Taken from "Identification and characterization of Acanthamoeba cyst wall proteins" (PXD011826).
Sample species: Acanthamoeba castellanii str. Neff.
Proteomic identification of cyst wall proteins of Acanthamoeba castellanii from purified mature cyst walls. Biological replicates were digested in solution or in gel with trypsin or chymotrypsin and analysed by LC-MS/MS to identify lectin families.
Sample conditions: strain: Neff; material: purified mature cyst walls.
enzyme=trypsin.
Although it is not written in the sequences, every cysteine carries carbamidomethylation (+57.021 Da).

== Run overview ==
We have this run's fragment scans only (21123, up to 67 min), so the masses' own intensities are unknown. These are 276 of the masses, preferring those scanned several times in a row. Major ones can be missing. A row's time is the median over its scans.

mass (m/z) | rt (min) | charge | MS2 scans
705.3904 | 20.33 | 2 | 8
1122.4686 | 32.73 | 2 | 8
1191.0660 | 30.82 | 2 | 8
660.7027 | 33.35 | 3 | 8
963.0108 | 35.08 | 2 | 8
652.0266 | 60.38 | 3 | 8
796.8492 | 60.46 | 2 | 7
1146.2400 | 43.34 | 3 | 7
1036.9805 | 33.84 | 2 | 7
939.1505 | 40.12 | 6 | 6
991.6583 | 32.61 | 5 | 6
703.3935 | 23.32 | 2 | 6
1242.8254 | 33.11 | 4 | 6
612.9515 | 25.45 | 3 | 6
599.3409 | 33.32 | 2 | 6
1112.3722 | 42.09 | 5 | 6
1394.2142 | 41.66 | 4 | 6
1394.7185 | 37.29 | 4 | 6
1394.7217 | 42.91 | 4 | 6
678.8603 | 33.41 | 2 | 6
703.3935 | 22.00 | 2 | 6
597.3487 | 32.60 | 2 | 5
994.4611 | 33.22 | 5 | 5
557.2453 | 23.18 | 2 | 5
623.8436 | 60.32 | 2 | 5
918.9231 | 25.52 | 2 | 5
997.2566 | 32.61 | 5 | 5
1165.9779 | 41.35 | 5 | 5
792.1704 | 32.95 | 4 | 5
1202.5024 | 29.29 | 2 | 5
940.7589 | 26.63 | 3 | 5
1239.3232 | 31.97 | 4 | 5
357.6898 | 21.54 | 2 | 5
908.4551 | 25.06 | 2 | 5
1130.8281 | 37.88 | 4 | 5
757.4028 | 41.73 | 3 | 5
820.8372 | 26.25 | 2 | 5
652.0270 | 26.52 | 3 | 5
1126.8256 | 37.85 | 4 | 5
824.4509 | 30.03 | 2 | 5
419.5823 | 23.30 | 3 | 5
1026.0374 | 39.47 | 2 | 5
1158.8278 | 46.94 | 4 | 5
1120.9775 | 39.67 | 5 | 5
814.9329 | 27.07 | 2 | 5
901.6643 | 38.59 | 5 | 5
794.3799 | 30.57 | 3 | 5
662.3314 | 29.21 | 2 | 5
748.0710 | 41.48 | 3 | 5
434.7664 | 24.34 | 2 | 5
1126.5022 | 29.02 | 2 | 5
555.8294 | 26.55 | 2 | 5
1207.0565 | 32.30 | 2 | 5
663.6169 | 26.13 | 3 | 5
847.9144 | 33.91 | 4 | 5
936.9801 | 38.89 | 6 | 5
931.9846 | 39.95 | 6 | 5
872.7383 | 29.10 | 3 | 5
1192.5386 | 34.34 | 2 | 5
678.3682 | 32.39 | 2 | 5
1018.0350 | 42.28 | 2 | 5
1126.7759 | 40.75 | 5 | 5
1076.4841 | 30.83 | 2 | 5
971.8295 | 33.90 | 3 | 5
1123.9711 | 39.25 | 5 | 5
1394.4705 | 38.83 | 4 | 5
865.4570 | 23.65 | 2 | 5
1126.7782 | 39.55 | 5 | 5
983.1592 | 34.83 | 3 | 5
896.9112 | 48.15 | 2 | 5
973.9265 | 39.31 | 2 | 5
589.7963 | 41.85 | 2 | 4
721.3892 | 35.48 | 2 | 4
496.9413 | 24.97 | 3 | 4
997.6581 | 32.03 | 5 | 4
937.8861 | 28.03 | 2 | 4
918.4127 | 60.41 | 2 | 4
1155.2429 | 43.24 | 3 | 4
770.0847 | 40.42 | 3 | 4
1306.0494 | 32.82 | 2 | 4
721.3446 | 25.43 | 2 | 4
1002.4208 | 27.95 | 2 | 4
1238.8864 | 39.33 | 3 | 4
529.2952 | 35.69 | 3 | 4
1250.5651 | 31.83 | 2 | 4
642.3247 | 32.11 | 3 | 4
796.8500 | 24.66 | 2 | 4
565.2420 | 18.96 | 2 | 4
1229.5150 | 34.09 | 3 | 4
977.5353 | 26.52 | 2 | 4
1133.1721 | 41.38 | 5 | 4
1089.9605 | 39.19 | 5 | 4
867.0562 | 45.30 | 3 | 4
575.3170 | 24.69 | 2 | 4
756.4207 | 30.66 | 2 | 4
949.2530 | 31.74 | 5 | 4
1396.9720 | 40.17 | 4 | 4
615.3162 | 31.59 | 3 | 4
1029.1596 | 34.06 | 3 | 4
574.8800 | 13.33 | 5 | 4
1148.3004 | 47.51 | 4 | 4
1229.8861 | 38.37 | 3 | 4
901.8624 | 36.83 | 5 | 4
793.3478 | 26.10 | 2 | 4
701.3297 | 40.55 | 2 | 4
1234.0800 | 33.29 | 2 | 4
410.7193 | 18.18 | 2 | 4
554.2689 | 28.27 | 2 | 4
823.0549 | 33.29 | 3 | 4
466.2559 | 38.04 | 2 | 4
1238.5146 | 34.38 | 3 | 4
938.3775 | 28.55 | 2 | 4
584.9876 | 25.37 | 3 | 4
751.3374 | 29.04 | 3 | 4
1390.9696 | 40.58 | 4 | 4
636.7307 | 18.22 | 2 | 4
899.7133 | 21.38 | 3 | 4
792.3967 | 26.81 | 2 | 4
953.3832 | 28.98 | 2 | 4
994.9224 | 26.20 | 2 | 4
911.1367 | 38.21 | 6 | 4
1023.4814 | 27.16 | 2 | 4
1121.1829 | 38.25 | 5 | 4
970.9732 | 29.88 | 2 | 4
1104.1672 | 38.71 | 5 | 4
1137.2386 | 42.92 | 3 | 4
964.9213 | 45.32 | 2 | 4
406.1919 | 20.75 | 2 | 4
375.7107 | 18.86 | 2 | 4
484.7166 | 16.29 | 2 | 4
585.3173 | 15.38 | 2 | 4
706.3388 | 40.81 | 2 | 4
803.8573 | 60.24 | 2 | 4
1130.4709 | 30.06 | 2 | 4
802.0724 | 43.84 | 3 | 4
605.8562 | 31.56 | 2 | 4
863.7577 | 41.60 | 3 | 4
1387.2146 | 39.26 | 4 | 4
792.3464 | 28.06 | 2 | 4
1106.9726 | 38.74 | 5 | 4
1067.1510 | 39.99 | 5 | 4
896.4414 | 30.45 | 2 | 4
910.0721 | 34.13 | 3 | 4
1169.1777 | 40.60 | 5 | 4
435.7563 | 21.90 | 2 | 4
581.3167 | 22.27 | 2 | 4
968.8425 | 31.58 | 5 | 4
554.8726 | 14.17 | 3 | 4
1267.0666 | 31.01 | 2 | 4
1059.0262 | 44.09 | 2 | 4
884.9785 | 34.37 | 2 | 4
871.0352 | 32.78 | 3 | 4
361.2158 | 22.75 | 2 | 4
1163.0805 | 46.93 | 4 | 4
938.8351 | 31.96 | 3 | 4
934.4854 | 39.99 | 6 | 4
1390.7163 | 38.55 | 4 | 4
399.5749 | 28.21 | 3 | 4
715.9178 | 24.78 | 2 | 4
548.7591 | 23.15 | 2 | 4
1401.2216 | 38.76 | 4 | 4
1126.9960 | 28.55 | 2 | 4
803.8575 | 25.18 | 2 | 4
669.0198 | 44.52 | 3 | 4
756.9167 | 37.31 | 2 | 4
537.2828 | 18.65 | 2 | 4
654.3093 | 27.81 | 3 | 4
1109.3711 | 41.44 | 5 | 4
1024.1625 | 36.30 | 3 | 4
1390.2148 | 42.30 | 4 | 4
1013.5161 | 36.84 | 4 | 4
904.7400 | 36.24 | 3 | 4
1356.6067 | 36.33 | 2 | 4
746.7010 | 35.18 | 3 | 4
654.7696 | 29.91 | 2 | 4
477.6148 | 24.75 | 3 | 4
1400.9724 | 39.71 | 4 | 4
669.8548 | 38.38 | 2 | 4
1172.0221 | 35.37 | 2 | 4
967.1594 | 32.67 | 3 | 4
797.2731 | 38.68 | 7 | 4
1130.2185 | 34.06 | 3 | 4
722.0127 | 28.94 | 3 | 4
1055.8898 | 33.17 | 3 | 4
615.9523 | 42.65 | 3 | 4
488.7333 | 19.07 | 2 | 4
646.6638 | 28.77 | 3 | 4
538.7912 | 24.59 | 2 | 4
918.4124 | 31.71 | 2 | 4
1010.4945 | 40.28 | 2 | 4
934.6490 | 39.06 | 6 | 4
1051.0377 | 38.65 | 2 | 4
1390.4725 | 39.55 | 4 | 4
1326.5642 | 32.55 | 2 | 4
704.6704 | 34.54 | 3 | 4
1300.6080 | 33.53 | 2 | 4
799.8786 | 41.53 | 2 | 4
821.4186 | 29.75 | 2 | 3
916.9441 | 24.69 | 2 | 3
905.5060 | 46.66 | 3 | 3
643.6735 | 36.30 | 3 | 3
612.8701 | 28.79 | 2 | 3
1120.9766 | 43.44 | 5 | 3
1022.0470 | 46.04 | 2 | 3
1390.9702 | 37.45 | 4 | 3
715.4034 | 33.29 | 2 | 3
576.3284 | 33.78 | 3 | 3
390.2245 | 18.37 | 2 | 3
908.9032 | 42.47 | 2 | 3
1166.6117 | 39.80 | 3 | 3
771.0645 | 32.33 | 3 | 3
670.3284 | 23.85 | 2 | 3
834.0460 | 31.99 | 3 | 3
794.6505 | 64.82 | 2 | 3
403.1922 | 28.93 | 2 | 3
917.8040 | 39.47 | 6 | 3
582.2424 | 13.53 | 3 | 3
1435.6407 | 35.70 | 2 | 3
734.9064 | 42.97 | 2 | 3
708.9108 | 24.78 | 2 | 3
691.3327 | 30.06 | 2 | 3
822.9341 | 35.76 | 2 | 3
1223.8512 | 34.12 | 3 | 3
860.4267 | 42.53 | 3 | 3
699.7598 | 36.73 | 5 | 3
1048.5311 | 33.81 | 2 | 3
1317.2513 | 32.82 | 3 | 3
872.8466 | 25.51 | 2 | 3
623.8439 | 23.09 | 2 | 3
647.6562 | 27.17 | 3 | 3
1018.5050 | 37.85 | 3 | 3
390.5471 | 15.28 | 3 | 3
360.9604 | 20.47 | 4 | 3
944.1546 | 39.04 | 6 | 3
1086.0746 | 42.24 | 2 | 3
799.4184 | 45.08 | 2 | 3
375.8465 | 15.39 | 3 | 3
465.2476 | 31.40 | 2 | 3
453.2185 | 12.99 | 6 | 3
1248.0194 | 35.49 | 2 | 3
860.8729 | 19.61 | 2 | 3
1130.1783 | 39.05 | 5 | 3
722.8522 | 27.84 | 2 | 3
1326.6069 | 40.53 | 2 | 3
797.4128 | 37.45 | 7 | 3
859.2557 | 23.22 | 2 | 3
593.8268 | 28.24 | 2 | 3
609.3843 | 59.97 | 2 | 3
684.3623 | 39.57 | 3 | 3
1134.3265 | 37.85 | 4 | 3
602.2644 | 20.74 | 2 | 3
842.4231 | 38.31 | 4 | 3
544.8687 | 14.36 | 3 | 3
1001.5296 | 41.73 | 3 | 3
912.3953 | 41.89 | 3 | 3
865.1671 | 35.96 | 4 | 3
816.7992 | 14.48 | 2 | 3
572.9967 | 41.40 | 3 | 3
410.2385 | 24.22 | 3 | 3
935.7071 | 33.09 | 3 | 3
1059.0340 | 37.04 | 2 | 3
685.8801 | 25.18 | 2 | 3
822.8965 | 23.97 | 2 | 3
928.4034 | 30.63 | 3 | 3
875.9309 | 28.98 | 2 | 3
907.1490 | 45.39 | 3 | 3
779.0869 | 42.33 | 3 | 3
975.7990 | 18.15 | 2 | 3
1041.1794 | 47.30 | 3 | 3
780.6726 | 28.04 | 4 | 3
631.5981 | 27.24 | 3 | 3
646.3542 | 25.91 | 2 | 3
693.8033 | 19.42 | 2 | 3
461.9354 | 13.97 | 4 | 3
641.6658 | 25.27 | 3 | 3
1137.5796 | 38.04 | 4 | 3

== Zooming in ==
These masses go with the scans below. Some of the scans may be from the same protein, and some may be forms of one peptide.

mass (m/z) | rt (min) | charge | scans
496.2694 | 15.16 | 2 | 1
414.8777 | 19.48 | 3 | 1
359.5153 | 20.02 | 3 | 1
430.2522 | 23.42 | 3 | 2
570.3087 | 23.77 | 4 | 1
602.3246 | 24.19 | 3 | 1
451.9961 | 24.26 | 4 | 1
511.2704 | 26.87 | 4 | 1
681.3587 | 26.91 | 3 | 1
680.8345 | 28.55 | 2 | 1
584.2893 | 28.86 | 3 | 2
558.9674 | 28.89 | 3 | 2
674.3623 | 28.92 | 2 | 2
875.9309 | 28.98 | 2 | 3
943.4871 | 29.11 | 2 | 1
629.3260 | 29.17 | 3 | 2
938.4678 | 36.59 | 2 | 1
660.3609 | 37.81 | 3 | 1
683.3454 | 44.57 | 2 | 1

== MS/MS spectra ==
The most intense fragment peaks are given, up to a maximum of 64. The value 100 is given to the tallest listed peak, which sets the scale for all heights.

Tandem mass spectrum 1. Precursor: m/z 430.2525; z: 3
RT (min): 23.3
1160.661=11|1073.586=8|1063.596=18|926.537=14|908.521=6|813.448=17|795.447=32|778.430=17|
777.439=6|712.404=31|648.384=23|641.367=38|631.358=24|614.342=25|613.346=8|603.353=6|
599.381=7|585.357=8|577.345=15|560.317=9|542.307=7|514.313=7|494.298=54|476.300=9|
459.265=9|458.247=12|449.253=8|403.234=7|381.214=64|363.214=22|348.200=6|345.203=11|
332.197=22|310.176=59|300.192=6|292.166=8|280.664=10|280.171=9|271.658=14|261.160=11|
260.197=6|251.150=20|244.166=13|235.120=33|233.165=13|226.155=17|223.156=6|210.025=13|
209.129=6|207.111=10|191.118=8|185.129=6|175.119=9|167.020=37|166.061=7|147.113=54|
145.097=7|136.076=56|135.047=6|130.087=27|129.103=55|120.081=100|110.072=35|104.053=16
Candidate peptides:
* KPHLTAFLAYK	0.99
What each peak is:
* 120.081 = imm. F
* 381.214 = y3
* 310.176 = y2
* 136.076 = imm. Y
* 129.103 = y1-18
* 147.113 = y1
* 494.298 = y4
* 641.367 = y5
* 110.072 = imm. H
* 235.120 = PH internal
* 795.447 = b7
* 712.404 = y6
* 130.087 = y1-17
* 631.358 = b6-17
* 648.384 = b6
* 332.197 = AFL internal
* 363.214 = b3
* 251.150 = HL internal
* 1063.596 = y9
* 813.448 = y7
* 778.430 = b7-17
* 226.155 = b2
* 577.345 = b5
* 926.537 = y8
* 233.165 = FL-28 internal
* 345.203 = b3-18
* 261.160 = FL internal
* 280.664 = b5-17(2+)
* 280.171 = b5-18(2+)
* 560.317 = b5-17
* 476.300 = b4
* 449.253 = PHLT internal
* 292.166 = y2-18
* 403.234 = AFLA internal
* 223.156 = HL-28 internal
* 777.439 = b7-18
* 348.200 = PHL internal
* 209.129 = b2-17
* 185.129 = LA internal

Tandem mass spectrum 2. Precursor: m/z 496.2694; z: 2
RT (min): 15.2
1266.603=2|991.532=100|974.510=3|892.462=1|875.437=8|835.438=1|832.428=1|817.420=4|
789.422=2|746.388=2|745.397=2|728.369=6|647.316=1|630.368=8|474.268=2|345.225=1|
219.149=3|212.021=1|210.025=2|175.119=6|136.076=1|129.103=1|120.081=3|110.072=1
Candidate peptides:
* VFDREVAR	0.99
What each peak is:
* 991.532 = p
* 630.368 = y5
* 875.437 = y7-17
* 728.369 = b6-18
* 175.119 = y1
* 817.420 = b7
* 219.149 = a2
* 120.081 = imm. F
* 746.388 = b6
* 474.268 = y4
* 745.397 = y6
* 789.422 = a7
* 647.316 = b5
* 892.462 = y7
* 345.225 = y3

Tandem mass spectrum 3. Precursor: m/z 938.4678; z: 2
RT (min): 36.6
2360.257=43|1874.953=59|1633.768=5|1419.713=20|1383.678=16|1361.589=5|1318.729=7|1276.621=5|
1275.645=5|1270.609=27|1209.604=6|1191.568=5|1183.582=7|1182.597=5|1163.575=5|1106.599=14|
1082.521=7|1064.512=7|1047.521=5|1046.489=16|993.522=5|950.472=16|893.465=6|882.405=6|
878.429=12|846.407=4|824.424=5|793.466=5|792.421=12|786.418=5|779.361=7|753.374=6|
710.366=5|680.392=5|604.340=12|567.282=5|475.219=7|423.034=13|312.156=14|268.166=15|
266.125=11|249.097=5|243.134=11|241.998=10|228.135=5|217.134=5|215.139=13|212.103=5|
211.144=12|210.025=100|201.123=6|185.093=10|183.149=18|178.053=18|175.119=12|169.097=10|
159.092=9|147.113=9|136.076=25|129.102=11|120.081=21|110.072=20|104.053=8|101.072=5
Candidate peptides:
* EISYLSTSLESVFEGSK	0.99
What each peak is:
* 1270.609 = y12
* 136.076 = imm. Y
* 120.081 = imm. F
* 1383.678 = y13
* 312.156 = b3-18
* 215.139 = a2
* 129.102 = y1-18
* 243.134 = b2
* 147.113 = y1
* 475.219 = b4-18
* 1183.582 = y11
* 1082.521 = y10
* 1064.512 = y10-18
* 882.405 = y8
* 753.374 = y7
* 1633.768 = y15
* 567.282 = y5

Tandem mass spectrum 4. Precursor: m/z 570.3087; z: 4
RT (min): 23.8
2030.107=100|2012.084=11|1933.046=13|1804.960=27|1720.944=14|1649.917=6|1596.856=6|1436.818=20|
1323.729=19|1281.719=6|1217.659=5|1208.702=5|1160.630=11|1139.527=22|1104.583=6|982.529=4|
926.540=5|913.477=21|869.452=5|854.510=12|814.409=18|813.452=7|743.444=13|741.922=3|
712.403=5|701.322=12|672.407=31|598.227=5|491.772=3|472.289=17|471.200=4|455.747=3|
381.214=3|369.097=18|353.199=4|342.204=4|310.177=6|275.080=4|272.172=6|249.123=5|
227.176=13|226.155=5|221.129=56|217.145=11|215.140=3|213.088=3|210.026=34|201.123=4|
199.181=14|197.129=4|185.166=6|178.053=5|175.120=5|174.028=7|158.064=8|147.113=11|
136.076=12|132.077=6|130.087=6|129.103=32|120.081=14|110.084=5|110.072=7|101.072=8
Against scan 1, this peptide measures about 989.47 Da heavier. The peaks in common include that scan's y1, y2, y3, y6, y7 and y8.
Candidate peptides:
* TFPKDDASKKPHLTAFLAYK	0.99
What each peak is:
* 2030.107 = y18
* 221.129 = a2
* 129.103 = y1-18
* 1804.960 = y16
* 120.081 = imm. F
* 1933.046 = y17
* 136.076 = imm. Y
* 147.113 = y1
* 2012.084 = y18-18
* 110.072 = imm. H
* 813.452 = y7
* 130.087 = y1-17
* 310.177 = y2
* 226.155 = PK internal
* 712.403 = y6
* 249.123 = b2
* 926.540 = y8
* 197.129 = LT-18 internal
* 215.140 = LT internal
* 381.214 = y3

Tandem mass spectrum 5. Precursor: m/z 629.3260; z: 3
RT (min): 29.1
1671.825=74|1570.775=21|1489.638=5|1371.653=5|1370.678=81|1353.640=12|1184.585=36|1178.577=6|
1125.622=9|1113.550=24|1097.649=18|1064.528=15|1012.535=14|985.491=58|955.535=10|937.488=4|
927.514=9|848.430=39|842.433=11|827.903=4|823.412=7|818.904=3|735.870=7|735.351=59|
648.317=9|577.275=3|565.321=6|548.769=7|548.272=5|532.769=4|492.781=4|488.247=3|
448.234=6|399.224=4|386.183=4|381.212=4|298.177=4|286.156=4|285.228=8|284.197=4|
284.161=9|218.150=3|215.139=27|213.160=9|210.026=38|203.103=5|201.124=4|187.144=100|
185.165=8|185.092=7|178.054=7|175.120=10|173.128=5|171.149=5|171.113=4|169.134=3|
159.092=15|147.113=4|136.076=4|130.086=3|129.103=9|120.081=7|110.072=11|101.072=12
Candidate peptides:
* TLTTVWAQHLSAECLR	0.99
What each peak is:
* 187.144 = a2
* 1370.678 = y11
* 1671.825 = y14
* 735.351 = y6
* 985.491 = y8
* 848.430 = y7
* 1184.585 = y10
* 215.139 = b2
* 1113.550 = y9
* 1570.775 = y13
* 159.092 = imm. W
* 1353.640 = y11-17
* 101.072 = imm. Q
* 110.072 = imm. H
* 175.120 = y1
* 648.317 = y5
* 548.769 = y9-17(2+)
* 185.092 = TT-18 internal
* 448.234 = y3
* 173.128 = TV-28 internal
* 548.272 = y9-18(2+)
* 203.103 = TT internal
* 286.156 = VW internal
* 399.224 = b4-18
* 201.124 = TV internal
* 827.903 = y14-17(2+)
* 298.177 = b3-18
* 386.183 = WAQ internal
* 577.275 = y4
* 488.247 = TTVW internal

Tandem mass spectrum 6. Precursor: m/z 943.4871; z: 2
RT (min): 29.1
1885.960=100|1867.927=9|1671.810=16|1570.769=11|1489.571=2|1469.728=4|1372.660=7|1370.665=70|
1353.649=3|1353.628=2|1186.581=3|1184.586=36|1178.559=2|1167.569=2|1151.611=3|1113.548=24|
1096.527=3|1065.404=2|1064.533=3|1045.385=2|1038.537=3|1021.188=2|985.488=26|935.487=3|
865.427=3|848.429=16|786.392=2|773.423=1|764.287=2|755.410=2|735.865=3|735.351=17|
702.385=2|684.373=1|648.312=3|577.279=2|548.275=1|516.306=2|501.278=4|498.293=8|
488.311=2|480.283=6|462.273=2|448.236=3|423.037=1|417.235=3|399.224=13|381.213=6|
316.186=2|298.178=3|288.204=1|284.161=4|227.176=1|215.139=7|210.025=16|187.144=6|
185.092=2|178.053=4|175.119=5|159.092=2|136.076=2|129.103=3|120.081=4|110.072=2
Same neutral mass as scan 5, at another charge and at about the same time. The peaks in common include scan 5's y6, y7, y8, y9, y10, y11, y13 and y14.
Candidate peptides:
* TLTTVWAQHLSAECLR	0.99
What each peak is:
* 1885.960 = p
* 1370.665 = y11
* 1184.586 = y10
* 985.488 = y8
* 1113.548 = y9
* 735.351 = y6
* 1671.810 = y14
* 848.429 = y7
* 399.224 = b4-18
* 1570.769 = y13
* 498.293 = b5-18
* 215.139 = b2
* 187.144 = a2
* 175.119 = y1
* 1469.728 = y12
* 1151.611 = b10
* 298.178 = b3-18
* 648.312 = y5
* 448.236 = y3
* 1096.527 = y9-17
* 1038.537 = b9
* 417.235 = b4
* 316.186 = b3
* 1353.628 = y11-17
* 702.385 = b6
* 516.306 = b5
* 159.092 = imm. W
* 110.072 = imm. H
* 755.410 = b7-18
* 1167.569 = y10-17
* 488.311 = a5
* 577.279 = y4
* 684.373 = b6-18
* 548.275 = y9-18(2+)
* 773.423 = b7
* 288.204 = y2

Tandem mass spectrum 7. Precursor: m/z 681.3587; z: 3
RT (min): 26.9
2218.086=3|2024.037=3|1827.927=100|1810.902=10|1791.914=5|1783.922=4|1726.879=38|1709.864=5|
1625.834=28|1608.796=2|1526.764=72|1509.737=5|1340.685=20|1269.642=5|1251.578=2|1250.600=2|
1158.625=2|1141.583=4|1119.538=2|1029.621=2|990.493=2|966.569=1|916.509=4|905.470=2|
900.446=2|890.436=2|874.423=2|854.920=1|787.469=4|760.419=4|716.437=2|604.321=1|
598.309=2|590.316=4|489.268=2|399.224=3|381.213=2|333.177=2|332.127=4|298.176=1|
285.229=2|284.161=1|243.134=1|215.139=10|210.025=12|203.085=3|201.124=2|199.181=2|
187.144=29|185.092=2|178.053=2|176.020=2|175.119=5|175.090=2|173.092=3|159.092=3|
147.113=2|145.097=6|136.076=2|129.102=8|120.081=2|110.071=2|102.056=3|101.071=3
Relative to scan 6, this peptide measures about 156.09 Da heavier. The peaks in common include scan 6's b2 and y1. Shifted by that mass: that scan's y8 to 1141.583 (y9 here), y9 to 1269.642 (y10 here), y10 to 1340.685 (y11 here), y11 to 1526.764 (y12 here), y12 to 1625.834 (y13 here).
Candidate peptides:
* TLTTVWAQHLSAECLRR	0.99
What each peak is:
* 1827.927 = y15
* 1526.764 = y12
* 1726.879 = y14
* 187.144 = a2
* 1625.834 = y13
* 1340.685 = y11
* 1810.902 = y15-17
* 215.139 = b2
* 1509.737 = y12-17
* 1269.642 = y10
* 175.119 = y1
* 1709.864 = y14-17
* 1141.583 = y9
* 159.092 = imm. W
* 101.071 = imm. Q
* 102.056 = imm. E
* 399.224 = b4-18
* 905.470 = y15-18(2+)
* 201.124 = TV internal
* 110.071 = imm. H
* 1608.796 = y13-17
* 874.423 = y7-17
* 298.176 = b3-18

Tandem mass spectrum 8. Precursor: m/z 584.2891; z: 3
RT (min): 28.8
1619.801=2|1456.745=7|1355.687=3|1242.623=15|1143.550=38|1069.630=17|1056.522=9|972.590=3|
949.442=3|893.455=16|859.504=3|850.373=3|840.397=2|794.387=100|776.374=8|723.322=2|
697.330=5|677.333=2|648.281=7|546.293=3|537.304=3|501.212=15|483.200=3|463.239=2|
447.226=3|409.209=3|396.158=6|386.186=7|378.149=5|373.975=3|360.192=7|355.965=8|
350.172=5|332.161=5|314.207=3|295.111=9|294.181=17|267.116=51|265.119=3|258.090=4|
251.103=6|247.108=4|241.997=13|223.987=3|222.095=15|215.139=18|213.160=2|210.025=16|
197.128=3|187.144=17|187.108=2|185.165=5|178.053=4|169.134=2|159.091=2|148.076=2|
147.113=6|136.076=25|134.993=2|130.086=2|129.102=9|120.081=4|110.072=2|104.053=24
Candidate peptides:
* MYTLVSYVPCKDFK	0.99
What each peak is:
* 794.387 = y6
* 267.116 = a2
* 1143.550 = y9
* 136.076 = imm. Y
* 104.053 = imm. M
* 215.139 = TL internal
* 294.181 = y2
* 187.144 = TL-28 internal
* 893.455 = y7
* 501.212 = PCKD internal
* 1242.623 = y10
* 295.111 = b2
* 1056.522 = y8
* 129.102 = y1-18
* 776.374 = y6-18
* 1456.745 = y12
* 360.192 = YVP internal
* 386.186 = PCK internal
* 648.281 = PCKDF internal
* 147.113 = y1
* 251.103 = SY internal
* 396.158 = b3
* 332.161 = VSY-18 internal
* 697.330 = y5
* 378.149 = b3-18
* 350.172 = VSY internal
* 185.165 = LV-28 internal
* 120.081 = imm. F
* 258.090 = PC internal
* 247.108 = YT-18 internal
* 1355.687 = y11
* 537.304 = y4
* 447.226 = y7(2+)
* 265.119 = YT internal
* 409.209 = y3
* 197.128 = VP internal
* 314.207 = TLV internal
* 187.108 = VS internal
* 677.333 = b6-18
* 130.086 = y1-17
* 213.160 = LV internal
* 169.134 = VP-28 internal
* 1619.801 = y13
* 840.397 = b7-18

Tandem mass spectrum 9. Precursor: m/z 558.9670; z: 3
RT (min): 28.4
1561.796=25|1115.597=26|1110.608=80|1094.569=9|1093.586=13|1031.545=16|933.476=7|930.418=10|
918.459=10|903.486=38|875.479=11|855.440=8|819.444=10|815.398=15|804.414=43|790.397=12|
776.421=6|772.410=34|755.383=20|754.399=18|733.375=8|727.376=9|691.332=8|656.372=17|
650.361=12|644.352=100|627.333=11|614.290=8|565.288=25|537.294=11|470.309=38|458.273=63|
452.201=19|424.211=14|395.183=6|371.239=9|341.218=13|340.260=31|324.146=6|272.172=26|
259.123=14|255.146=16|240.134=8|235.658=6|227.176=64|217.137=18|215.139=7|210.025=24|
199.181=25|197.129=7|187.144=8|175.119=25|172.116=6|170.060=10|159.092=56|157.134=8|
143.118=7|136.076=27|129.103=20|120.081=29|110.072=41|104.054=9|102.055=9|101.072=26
Candidate peptides:
* IGAWHPAAVQWSVPR	0.99
What each peak is:
* 644.352 = y5
* 1110.608 = y10
* 458.273 = y4
* 159.092 = imm. W
* 804.414 = b8
* 110.072 = imm. H
* 903.486 = b9
* 772.410 = y6
* 101.072 = imm. Q
* 272.172 = y2
* 565.288 = b5
* 175.119 = y1
* 1561.796 = y14
* 755.383 = y6-17
* 452.201 = GAWH internal
* 754.399 = y6-18
* 255.146 = y2-17
* 1031.545 = b10
* 1093.586 = y10-17
* 537.294 = a5
* 627.333 = y5-17
* 371.239 = y3
* 733.375 = b7
* 240.134 = PAA internal
* 143.118 = a2
* 197.129 = VP internal
* 324.146 = WH internal
* 776.421 = a8
* 395.183 = AWH internal

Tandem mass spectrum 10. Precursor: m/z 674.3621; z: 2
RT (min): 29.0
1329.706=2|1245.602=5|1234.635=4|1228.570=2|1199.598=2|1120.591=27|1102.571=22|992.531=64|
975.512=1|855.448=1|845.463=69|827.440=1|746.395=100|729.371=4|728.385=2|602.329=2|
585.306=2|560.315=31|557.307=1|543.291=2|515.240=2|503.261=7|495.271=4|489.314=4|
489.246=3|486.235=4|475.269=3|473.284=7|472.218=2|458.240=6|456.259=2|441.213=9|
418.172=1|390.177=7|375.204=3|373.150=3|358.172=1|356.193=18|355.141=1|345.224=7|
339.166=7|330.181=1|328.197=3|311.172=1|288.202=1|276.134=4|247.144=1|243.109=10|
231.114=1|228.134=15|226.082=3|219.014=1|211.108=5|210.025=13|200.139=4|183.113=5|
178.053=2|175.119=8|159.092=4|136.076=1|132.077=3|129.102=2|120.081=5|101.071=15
Candidate peptides:
* LNQFVWSQGIR	0.99
What each peak is:
* 746.395 = y6
* 845.463 = y7
* 992.531 = y8
* 560.315 = y5
* 1120.591 = y9
* 1102.571 = y9-18
* 356.193 = b3
* 101.071 = imm. Q
* 228.134 = b2
* 243.109 = NQ internal
* 175.119 = y1
* 390.177 = NQF internal
* 503.261 = b4
* 339.166 = b3-17
* 473.284 = y4
* 345.224 = y3
* 211.108 = b2-17
* 120.081 = imm. F
* 159.092 = imm. W
* 1234.635 = y10
* 486.235 = b4-17
* 276.134 = QF internal
* 729.371 = y6-17
* 200.139 = a2
* 375.204 = QFV internal
* 475.269 = a4
* 489.246 = NQFV internal
* 328.197 = a3
* 543.291 = y5-17
* 602.329 = b5
* 728.385 = y6-18
* 585.306 = b5-17
* 456.259 = y4-17
* 975.512 = y8-17
* 247.144 = FV internal
* 288.202 = y2

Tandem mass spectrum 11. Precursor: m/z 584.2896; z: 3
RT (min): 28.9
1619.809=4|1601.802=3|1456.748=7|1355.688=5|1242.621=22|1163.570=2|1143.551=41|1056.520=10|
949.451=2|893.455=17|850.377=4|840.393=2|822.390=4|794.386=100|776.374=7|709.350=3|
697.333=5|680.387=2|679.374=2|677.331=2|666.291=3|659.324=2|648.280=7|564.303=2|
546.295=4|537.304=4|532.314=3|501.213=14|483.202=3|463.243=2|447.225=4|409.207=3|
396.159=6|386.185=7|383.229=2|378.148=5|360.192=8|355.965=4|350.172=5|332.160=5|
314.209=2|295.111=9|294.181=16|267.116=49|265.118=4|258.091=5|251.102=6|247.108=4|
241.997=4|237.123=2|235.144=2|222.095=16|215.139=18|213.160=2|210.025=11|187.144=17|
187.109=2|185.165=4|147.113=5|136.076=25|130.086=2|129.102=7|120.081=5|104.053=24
Same precursor as scan 8 and at about the same time. Shared peaks include scan 8's y5, y6, y7, y8, y9, y10, y12 and y13.
Candidate peptides:
* MYTLVSYVPCKDFK	0.99
What each peak is:
* 794.386 = y6
* 267.116 = a2
* 1143.551 = y9
* 136.076 = imm. Y
* 104.053 = imm. M
* 1242.621 = y10
* 215.139 = TL internal
* 187.144 = TL-28 internal
* 893.455 = y7
* 294.181 = y2
* 501.213 = PCKD internal
* 1056.520 = y8
* 295.111 = b2
* 360.192 = YVP internal
* 386.185 = PCK internal
* 1456.748 = y12
* 129.102 = y1-18
* 776.374 = y6-18
* 648.280 = PCKDF internal
* 396.159 = b3
* 251.102 = SY internal
* 697.333 = y5
* 147.113 = y1
* 258.091 = PC internal
* 120.081 = imm. F
* 350.172 = VSY internal
* 378.148 = b3-18
* 332.160 = VSY-18 internal
* 537.304 = y4
* 247.108 = YT-18 internal
* 1619.809 = y13
* 265.118 = YT internal
* 185.165 = LV-28 internal
* 447.225 = SYVP internal
* 1601.802 = y13-18
* 409.207 = y3
* 314.209 = TLV internal
* 130.086 = y1-17
* 677.331 = b6-18
* 187.109 = VS internal
* 840.393 = b7-18
* 213.160 = LV internal
* 237.123 = YT-28 internal

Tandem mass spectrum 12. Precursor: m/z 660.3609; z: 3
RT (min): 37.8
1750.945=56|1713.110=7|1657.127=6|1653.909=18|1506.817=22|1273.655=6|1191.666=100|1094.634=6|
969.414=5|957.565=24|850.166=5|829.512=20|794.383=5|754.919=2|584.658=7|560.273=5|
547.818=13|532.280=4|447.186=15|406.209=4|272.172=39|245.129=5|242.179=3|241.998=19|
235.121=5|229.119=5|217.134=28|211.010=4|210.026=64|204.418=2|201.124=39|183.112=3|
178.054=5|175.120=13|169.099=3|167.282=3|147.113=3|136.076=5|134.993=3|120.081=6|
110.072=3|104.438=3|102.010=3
Candidate peptides:
* DLPFSDIPHQSLLELVR	0.99
What each peak is:
* 1191.666 = y10
* 1750.945 = y15
* 201.124 = a2
* 217.134 = PF-28 internal
* 957.565 = y8
* 1506.817 = y13
* 829.512 = y7
* 1653.909 = y14
* 447.186 = PFSD internal
* 547.818 = y9(2+)
* 175.120 = y1
* 120.081 = imm. F
* 1094.634 = y9
* 245.129 = PF internal
* 229.119 = b2
* 235.121 = PH internal
* 560.273 = b5
* 110.072 = imm. H

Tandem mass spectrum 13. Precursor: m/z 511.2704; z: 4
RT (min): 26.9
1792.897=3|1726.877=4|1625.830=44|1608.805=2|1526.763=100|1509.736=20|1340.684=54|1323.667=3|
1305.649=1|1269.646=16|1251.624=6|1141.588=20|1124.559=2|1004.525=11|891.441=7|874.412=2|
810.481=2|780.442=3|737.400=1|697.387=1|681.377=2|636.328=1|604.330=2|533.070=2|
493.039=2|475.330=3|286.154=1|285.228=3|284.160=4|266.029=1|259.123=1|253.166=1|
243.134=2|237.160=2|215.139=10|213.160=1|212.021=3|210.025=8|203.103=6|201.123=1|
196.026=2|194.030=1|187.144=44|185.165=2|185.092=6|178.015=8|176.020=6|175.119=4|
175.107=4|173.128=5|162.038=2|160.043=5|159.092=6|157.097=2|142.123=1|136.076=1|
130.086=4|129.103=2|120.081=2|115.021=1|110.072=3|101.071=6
The same neutral mass as scan 7, in a different charge state and at about the same time. Shared peaks include that scan's b2, y1, y9, y10, y11, y12, y13 and y14.
Candidate peptides:
* TLTTVWAQHLSAECLRR	0.99
What each peak is:
* 1526.763 = y12
* 1340.684 = y11
* 187.144 = a2
* 1625.830 = y13
* 1141.588 = y9
* 1509.736 = y12-17
* 1269.646 = y10
* 1004.525 = y8
* 215.139 = b2
* 891.441 = y7
* 185.092 = TT-18 internal
* 101.071 = imm. Q
* 203.103 = TT internal
* 159.092 = imm. W
* 173.128 = TV-28 internal
* 1726.877 = y14
* 175.119 = y1
* 175.107 = TT-28 internal
* 1323.667 = y11-17
* 110.072 = imm. H
* 874.412 = y7-17
* 604.330 = y4
* 1608.805 = y13-17
* 1124.559 = y9-17
* 201.123 = TV internal
* 286.154 = VW internal

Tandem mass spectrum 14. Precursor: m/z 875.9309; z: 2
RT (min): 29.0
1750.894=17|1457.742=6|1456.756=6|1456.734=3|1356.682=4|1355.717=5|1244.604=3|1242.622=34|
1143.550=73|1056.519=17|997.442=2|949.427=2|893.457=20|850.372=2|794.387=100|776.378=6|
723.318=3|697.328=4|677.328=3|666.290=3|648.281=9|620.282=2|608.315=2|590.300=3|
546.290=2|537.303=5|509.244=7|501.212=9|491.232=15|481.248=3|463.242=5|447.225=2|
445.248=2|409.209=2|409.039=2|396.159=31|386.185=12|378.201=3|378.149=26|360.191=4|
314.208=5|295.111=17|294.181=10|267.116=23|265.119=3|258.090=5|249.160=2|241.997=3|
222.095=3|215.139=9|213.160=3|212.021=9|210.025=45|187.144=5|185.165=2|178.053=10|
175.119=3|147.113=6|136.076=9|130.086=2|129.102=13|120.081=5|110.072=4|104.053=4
The same neutral mass as scan 11, in a different charge state and at about the same time. Recurring here: scan 11's y4, y5, y6, y7, y8, y9, y10 and y12.
Candidate peptides:
* MYTLVSYVPCKDFK	0.99
What each peak is:
* 794.387 = y6
* 1143.550 = y9
* 1242.622 = y10
* 396.159 = b3
* 378.149 = b3-18
* 267.116 = a2
* 893.457 = y7
* 295.111 = b2
* 1056.519 = y8
* 491.232 = b4-18
* 129.102 = y1-18
* 386.185 = PCK internal
* 294.181 = y2
* 648.281 = PCKDF internal
* 136.076 = imm. Y
* 501.212 = PCKD internal
* 215.139 = TL internal
* 509.244 = b4
* 776.378 = y6-18
* 1456.756 = y12
* 147.113 = y1
* 537.303 = y4
* 187.144 = TL-28 internal
* 120.081 = imm. F
* 258.090 = PC internal
* 314.208 = TLV internal
* 360.191 = YVP internal
* 697.328 = y5
* 104.053 = imm. M
* 481.248 = a4
* 677.328 = b6-18
* 378.201 = YTL internal
* 265.119 = YT internal
* 590.300 = b5-18
* 213.160 = LV internal
* 409.209 = y3
* 608.315 = b5
* 447.225 = SYVP internal
* 130.086 = y1-17
* 185.165 = LV-28 internal

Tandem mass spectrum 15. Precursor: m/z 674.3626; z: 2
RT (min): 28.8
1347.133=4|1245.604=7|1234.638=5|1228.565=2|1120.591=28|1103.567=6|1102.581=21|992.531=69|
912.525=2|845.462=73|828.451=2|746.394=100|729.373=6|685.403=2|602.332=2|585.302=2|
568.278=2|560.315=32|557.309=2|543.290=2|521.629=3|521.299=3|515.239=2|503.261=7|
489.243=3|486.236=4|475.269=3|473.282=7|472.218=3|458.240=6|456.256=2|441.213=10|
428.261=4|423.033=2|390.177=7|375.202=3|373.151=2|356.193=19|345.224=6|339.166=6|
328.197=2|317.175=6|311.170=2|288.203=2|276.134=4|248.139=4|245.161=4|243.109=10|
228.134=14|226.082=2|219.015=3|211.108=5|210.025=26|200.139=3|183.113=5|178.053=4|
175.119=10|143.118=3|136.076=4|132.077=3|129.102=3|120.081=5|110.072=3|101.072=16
The same precursor as scan 10 and at about the same time. The peaks in common include that scan's y3, y4, y5, y6, y7, y8, y9 and y10.
Candidate peptides:
* LNQFVWSQGIR	0.99
What each peak is:
* 746.394 = y6
* 845.462 = y7
* 992.531 = y8
* 560.315 = y5
* 1120.591 = y9
* 1102.581 = y9-18
* 356.193 = b3
* 101.072 = imm. Q
* 228.134 = b2
* 243.109 = NQ internal
* 175.119 = y1
* 473.282 = y4
* 390.177 = NQF internal
* 503.261 = b4
* 345.224 = y3
* 1103.567 = y9-17
* 339.166 = b3-17
* 729.373 = y6-17
* 1234.638 = y10
* 120.081 = imm. F
* 211.108 = b2-17
* 248.139 = QF-28 internal
* 276.134 = QF internal
* 486.236 = b4-17
* 200.139 = a2
* 489.243 = NQFV internal
* 475.269 = a4
* 375.202 = QFV internal
* 328.197 = a3
* 288.203 = y2
* 602.332 = b5
* 543.290 = y5-17
* 585.302 = b5-17
* 456.256 = y4-17

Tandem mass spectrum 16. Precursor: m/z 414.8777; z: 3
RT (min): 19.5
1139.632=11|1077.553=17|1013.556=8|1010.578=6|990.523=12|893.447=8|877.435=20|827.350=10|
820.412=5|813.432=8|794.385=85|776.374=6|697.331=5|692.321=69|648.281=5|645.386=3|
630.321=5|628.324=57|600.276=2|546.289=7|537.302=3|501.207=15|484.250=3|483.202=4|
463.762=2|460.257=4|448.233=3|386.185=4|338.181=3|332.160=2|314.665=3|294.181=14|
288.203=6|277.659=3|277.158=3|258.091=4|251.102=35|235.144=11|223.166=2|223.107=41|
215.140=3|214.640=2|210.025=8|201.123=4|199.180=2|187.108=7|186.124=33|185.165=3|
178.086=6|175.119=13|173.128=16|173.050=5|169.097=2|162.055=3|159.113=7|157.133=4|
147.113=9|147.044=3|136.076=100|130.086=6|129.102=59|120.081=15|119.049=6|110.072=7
Compared with scan 8, this peptide measures about 508.23 Da lighter. Recurring here: that scan's y1, y2, y4, y5, y6 and y7.
Candidate peptides:
* VSYVPCKDFK	0.99
What each peak is:
* 136.076 = imm. Y
* 794.385 = y6
* 129.102 = y1-18
* 120.081 = imm. F
* 294.181 = y2
* 147.113 = y1
* 893.447 = y7
* 546.289 = b5
* 159.113 = a2
* 187.108 = b2
* 776.374 = y6-18
* 130.086 = y1-17
* 648.281 = PCKDF internal
* 697.331 = y5
* 386.185 = PCK internal
* 537.302 = y4
* 277.158 = y2-17
* 169.097 = b2-18
* 332.160 = b3-18

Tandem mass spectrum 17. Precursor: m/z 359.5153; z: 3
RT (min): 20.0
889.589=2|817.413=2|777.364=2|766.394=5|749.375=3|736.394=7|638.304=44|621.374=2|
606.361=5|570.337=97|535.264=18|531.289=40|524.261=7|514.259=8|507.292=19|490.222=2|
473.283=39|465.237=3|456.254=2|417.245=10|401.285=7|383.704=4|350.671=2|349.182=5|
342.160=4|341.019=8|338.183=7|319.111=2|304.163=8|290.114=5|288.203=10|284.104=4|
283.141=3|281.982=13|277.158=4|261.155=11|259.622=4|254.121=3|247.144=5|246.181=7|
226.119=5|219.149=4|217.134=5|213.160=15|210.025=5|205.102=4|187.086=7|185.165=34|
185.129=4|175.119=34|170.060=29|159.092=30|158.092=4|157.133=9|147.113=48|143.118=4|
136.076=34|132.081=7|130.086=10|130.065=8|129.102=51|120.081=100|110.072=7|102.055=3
Candidate peptides:
* FYKNWYR	0.99
What each peak is:
* 120.081 = imm. F
* 638.304 = y4
* 175.119 = y1
* 136.076 = imm. Y
* 159.092 = imm. W
* 535.264 = b4-18
* 524.261 = y3
* 338.183 = y2
* 766.394 = y5
* 383.704 = y5(2+)
* 158.092 = y1-17
* 283.141 = a2
* 254.121 = y3-17(2+)
* 749.375 = y5-17
* 465.237 = y6(2+)

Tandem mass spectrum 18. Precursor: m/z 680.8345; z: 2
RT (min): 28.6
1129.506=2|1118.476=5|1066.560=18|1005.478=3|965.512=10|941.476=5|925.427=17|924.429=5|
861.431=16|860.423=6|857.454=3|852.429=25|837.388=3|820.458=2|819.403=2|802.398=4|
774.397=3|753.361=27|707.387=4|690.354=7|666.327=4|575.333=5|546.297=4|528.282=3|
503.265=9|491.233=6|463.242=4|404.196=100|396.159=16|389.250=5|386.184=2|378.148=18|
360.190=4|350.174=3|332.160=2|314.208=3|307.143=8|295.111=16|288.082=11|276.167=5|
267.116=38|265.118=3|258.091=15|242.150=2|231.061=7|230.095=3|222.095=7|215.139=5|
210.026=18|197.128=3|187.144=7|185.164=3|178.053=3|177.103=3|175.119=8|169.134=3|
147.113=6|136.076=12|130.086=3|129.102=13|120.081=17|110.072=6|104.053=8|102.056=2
Against scan 8, this peptide measures about 390.19 Da lighter. Shared peaks include that scan's b2, b3 and y1. Moved by the same mass: scan 8's y5 to 307.143 (y2 here), y6 to 404.196 (y3 here), y7 to 503.265 (y4 here), y8 to 666.327 (y5 here), y9 to 753.361 (y6 here).
Candidate peptides:
* MYTLVSYVPCK	0.99
What each peak is:
* 404.196 = y3
* 267.116 = a2
* 753.361 = y6
* 852.429 = y7
* 1066.560 = y9
* 378.148 = b3-18
* 396.159 = b3
* 295.111 = b2
* 258.091 = PC internal
* 129.102 = y1-18
* 136.076 = imm. Y
* 965.512 = y8
* 503.265 = y4
* 104.053 = imm. M
* 307.143 = y2
* 187.144 = TL-28 internal
* 147.113 = y1
* 491.233 = b4-18
* 215.139 = TL internal
* 360.190 = YVP internal
* 666.327 = y5
* 350.174 = VSY internal
* 169.134 = VP-28 internal
* 314.208 = TLV internal
* 197.128 = VP internal
* 265.118 = YT internal
* 130.086 = y1-17
* 230.095 = PC-28 internal
* 386.184 = y3-18
* 332.160 = VSY-18 internal
Further peaks fit a co-eluting peptide: DDGFSM(+15.99)DWITR (2+, m/z 679.79): y1 175.119, b2 231.061, y2 276.167, b3 288.082, y3 389.250, y4 575.333, y5 690.354, y6 837.388, y7 924.429

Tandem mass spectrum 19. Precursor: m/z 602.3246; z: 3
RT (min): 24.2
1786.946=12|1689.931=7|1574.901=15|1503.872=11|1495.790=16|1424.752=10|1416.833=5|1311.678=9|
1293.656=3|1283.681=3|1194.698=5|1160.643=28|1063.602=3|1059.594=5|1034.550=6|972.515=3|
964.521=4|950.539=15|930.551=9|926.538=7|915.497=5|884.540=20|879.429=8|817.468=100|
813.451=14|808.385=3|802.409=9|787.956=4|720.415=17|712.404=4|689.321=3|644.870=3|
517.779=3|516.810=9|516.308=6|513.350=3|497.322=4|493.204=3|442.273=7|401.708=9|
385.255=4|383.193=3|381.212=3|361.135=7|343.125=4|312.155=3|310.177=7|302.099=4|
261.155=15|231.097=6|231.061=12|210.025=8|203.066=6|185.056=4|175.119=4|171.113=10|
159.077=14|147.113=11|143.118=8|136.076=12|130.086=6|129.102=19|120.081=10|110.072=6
Against scan 4, the neutral mass is about 473.25 Da lighter. Recurring here: scan 4's y1, y2, y3, y6, y7 and y8.
Candidate peptides:
* DDASKKPHLTAFLAYK	0.99
What each peak is:
* 1160.643 = y10
* 129.102 = y1-18
* 1495.790 = b14
* 1574.901 = y14
* 813.451 = y7
* 136.076 = imm. Y
* 231.061 = b2
* 147.113 = y1
* 1503.872 = y13
* 1424.752 = b13
* 120.081 = imm. F
* 1311.678 = b12
* 879.429 = b8
* 1689.931 = y15
* 310.177 = y2
* 926.538 = y8
* 203.066 = a2
* 110.072 = imm. H
* 130.086 = y1-17
* 1416.833 = y12
* 302.099 = b3
* 787.956 = y14(2+)
* 712.404 = y6
* 1063.602 = y9
* 381.212 = y3
* 1293.656 = b12-18
* 1283.681 = a12
* 644.870 = y11(2+)
Further peaks fit a co-eluting peptide: SASDIAVTELPPTHPIR (3+, m/z 601.99): b2 159.077, y1 175.119, b4 361.135, y3 385.255, y6 720.415, y7 817.468, y8 930.551, y9 1059.594

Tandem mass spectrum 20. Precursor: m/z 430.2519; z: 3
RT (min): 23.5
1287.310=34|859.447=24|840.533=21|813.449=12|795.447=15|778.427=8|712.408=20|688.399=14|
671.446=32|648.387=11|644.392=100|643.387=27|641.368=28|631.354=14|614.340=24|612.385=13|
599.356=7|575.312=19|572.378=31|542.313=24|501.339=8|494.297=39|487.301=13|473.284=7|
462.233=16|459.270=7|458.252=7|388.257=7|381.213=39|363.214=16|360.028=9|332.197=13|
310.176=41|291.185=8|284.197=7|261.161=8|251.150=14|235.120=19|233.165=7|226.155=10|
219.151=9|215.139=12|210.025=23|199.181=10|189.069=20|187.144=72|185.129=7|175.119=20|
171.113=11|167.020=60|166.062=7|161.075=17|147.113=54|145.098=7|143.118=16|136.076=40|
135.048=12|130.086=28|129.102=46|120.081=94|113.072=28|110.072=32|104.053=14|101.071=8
Same precursor as scan 1 and at about the same time. The peaks in common include that scan's b7, y1, y2, y3, y4, y5, y6 and y7.
Candidate peptides:
* KPHLTAFLAYK	0.99
What each peak is:
* 120.081 = imm. F
* 147.113 = y1
* 129.102 = y1-18
* 310.176 = y2
* 136.076 = imm. Y
* 381.213 = y3
* 494.297 = y4
* 110.072 = imm. H
* 130.086 = y1-17
* 641.368 = y5
* 712.408 = y6
* 363.214 = b3
* 795.447 = b7
* 631.354 = b6-17
* 332.197 = AFL internal
* 813.449 = y7
* 648.387 = b6
* 226.155 = b2
* 778.427 = b7-17
* 459.270 = b4-17

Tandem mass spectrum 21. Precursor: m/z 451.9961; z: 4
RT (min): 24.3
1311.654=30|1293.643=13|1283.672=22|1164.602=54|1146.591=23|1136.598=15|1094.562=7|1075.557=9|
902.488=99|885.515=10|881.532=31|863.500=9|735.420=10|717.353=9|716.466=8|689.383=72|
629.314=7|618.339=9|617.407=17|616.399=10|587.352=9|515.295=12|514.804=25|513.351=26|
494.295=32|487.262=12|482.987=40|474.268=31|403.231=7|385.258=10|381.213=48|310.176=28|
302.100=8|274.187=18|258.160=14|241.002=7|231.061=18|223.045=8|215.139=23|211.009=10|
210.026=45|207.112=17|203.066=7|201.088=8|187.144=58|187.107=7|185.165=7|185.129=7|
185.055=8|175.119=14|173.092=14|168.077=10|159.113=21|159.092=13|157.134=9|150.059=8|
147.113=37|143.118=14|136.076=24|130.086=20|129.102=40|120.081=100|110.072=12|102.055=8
The same neutral mass as scan 19, at another charge and at about the same time. Shared peaks include scan 19's b2, b3, y1, y2 and y3.
Candidate peptides:
* DDASKKPHLTAFLAYK	0.90
What each peak is:
* 120.081 = imm. F
* 1164.602 = b11
* 381.213 = y3
* 129.102 = y1-18
* 147.113 = y1
* 494.295 = y4
* 310.176 = y2
* 136.076 = imm. Y
* 1146.591 = b11-18
* 130.086 = y1-17
* 231.061 = b2
* 1136.598 = a11
* 110.072 = imm. H
* 1075.557 = b10-18
* 302.100 = b3
* 203.066 = a2
* 403.231 = AFLA internal

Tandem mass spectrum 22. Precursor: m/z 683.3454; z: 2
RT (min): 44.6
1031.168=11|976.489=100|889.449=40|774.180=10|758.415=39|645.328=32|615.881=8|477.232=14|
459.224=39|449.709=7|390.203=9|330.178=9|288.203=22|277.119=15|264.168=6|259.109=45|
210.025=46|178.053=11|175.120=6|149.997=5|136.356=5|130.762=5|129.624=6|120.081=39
Candidate peptides:
* (+42.01)-SFLSMLQNDLR	0.99
What each peak is:
* 976.489 = y8
* 259.109 = b2-18
* 889.449 = y7
* 120.081 = imm. F
* 459.224 = b4-18
* 758.415 = y6
* 645.328 = y5
* 288.203 = y2
* 277.119 = b2
* 477.232 = b4
* 390.203 = b3
* 175.120 = y1

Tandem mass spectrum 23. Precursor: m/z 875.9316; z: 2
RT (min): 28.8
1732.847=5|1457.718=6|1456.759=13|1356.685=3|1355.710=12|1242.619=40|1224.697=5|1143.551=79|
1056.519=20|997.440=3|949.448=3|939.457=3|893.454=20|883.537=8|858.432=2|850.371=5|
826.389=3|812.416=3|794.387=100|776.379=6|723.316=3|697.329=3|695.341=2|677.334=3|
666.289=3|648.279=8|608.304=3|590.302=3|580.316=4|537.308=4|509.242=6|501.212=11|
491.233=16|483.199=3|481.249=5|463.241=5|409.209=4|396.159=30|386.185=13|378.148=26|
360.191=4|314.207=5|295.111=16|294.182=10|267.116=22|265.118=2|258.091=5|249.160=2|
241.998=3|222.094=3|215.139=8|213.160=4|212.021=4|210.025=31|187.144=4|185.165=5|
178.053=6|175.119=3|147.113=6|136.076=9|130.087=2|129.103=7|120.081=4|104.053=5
Same precursor as scan 14 and at about the same time. Shared peaks include that scan's y4, y5, y6, y7, y8, y9, y10 and y12.
Candidate peptides:
* MYTLVSYVPCKDFK	0.99
What each peak is:
* 794.387 = y6
* 1143.551 = y9
* 1242.619 = y10
* 396.159 = b3
* 378.148 = b3-18
* 267.116 = a2
* 893.454 = y7
* 1056.519 = y8
* 491.233 = b4-18
* 295.111 = b2
* 386.185 = PCK internal
* 1456.759 = y12
* 1355.710 = y11
* 501.212 = PCKD internal
* 294.182 = y2
* 136.076 = imm. Y
* 215.139 = TL internal
* 648.279 = PCKDF internal
* 129.103 = y1-18
* 509.242 = b4
* 776.379 = y6-18
* 147.113 = y1
* 104.053 = imm. M
* 314.207 = TLV internal
* 258.091 = PC internal
* 481.249 = a4
* 185.165 = LV-28 internal
* 187.144 = TL-28 internal
* 213.160 = LV internal
* 409.209 = y3
* 537.308 = y4
* 120.081 = imm. F
* 360.191 = YVP internal
* 590.302 = b5-18
* 677.334 = b6-18
* 697.329 = y5
* 939.457 = b8-18
* 265.118 = YT internal
* 130.087 = y1-17
* 695.341 = b6

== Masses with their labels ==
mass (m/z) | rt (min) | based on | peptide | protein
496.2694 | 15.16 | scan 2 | VFDREVAR | Ribosomal protein L3, putative (L8H1X4)
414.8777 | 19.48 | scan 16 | VSYVPCKDFK | Ribosomal protein L31e, putative (L8HJ84)
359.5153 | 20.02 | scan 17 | FYKNWYR | Ribosomal protein L3, putative (L8H1X4)
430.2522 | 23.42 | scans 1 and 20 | KPHLTAFLAYK | Ribosomal protein L3, putative (L8H1X4)
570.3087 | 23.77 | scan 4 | TFPKDDASKKPHLTAFLAYK | Ribosomal protein L3, putative (L8H1X4)
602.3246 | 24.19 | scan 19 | DDASKKPHLTAFLAYK | Ribosomal protein L3, putative (L8H1X4)
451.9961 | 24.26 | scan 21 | DDASKKPHLTAFLAYK | Ribosomal protein L3, putative (L8H1X4)
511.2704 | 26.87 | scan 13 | TLTTVWAQHLSAECLRR | Ribosomal protein L3, putative (L8H1X4)
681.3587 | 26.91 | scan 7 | TLTTVWAQHLSAECLRR | Ribosomal protein L3, putative (L8H1X4)
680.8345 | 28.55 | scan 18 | MYTLVSYVPCK | Ribosomal protein L31e, putative (L8HJ84)
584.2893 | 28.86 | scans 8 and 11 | MYTLVSYVPCKDFK | Ribosomal protein L31e, putative (L8HJ84)
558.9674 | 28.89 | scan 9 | IGAWHPAAVQWSVPR | Ribosomal protein L3, putative (L8H1X4)
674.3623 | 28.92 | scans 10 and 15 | LNQFVWSQGIR | Ribosomal protein L31e, putative (L8HJ84)
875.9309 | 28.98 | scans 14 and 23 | MYTLVSYVPCKDFK | Ribosomal protein L31e, putative (L8HJ84)
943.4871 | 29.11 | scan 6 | TLTTVWAQHLSAECLR | Ribosomal protein L3, putative (L8H1X4)
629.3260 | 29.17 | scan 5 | TLTTVWAQHLSAECLR | Ribosomal protein L3, putative (L8H1X4)
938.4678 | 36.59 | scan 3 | EISYLSTSLESVFEGSK | Protein MON2 homolog (L8H3Z7)
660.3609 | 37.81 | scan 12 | DLPFSDIPHQSLLELVR | Protein MON2 homolog (L8H3Z7)
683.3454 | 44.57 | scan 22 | (+42.01)-SFLSMLQNDLR | Protein MON2 homolog (L8H3Z7)

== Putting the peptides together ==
- Scans 1, 2, 4, 5, 6, 7, 9, 13, 17, 19, 20 and 21: 8 peptides of Ribosomal protein L3, putative (ACA1_264110, L8H1X4). These scans cover residues 31-50, 101-124, 144-151 and 253-267 of its 398 residues.
- Scans 3, 12 and 22: 3 peptides of Protein MON2 homolog (ACA1_336390, L8H3Z7). These scans cover residues 2-12, 736-752 and 1301-1317 of its 1683 residues.
- Scans 8, 10, 11, 14, 15, 16, 18 and 23: 4 peptides of Ribosomal protein L31e, putative (ACA1_119160, L8HJ84). These scans cover residues 62-72 and 96-109 of its 119 residues.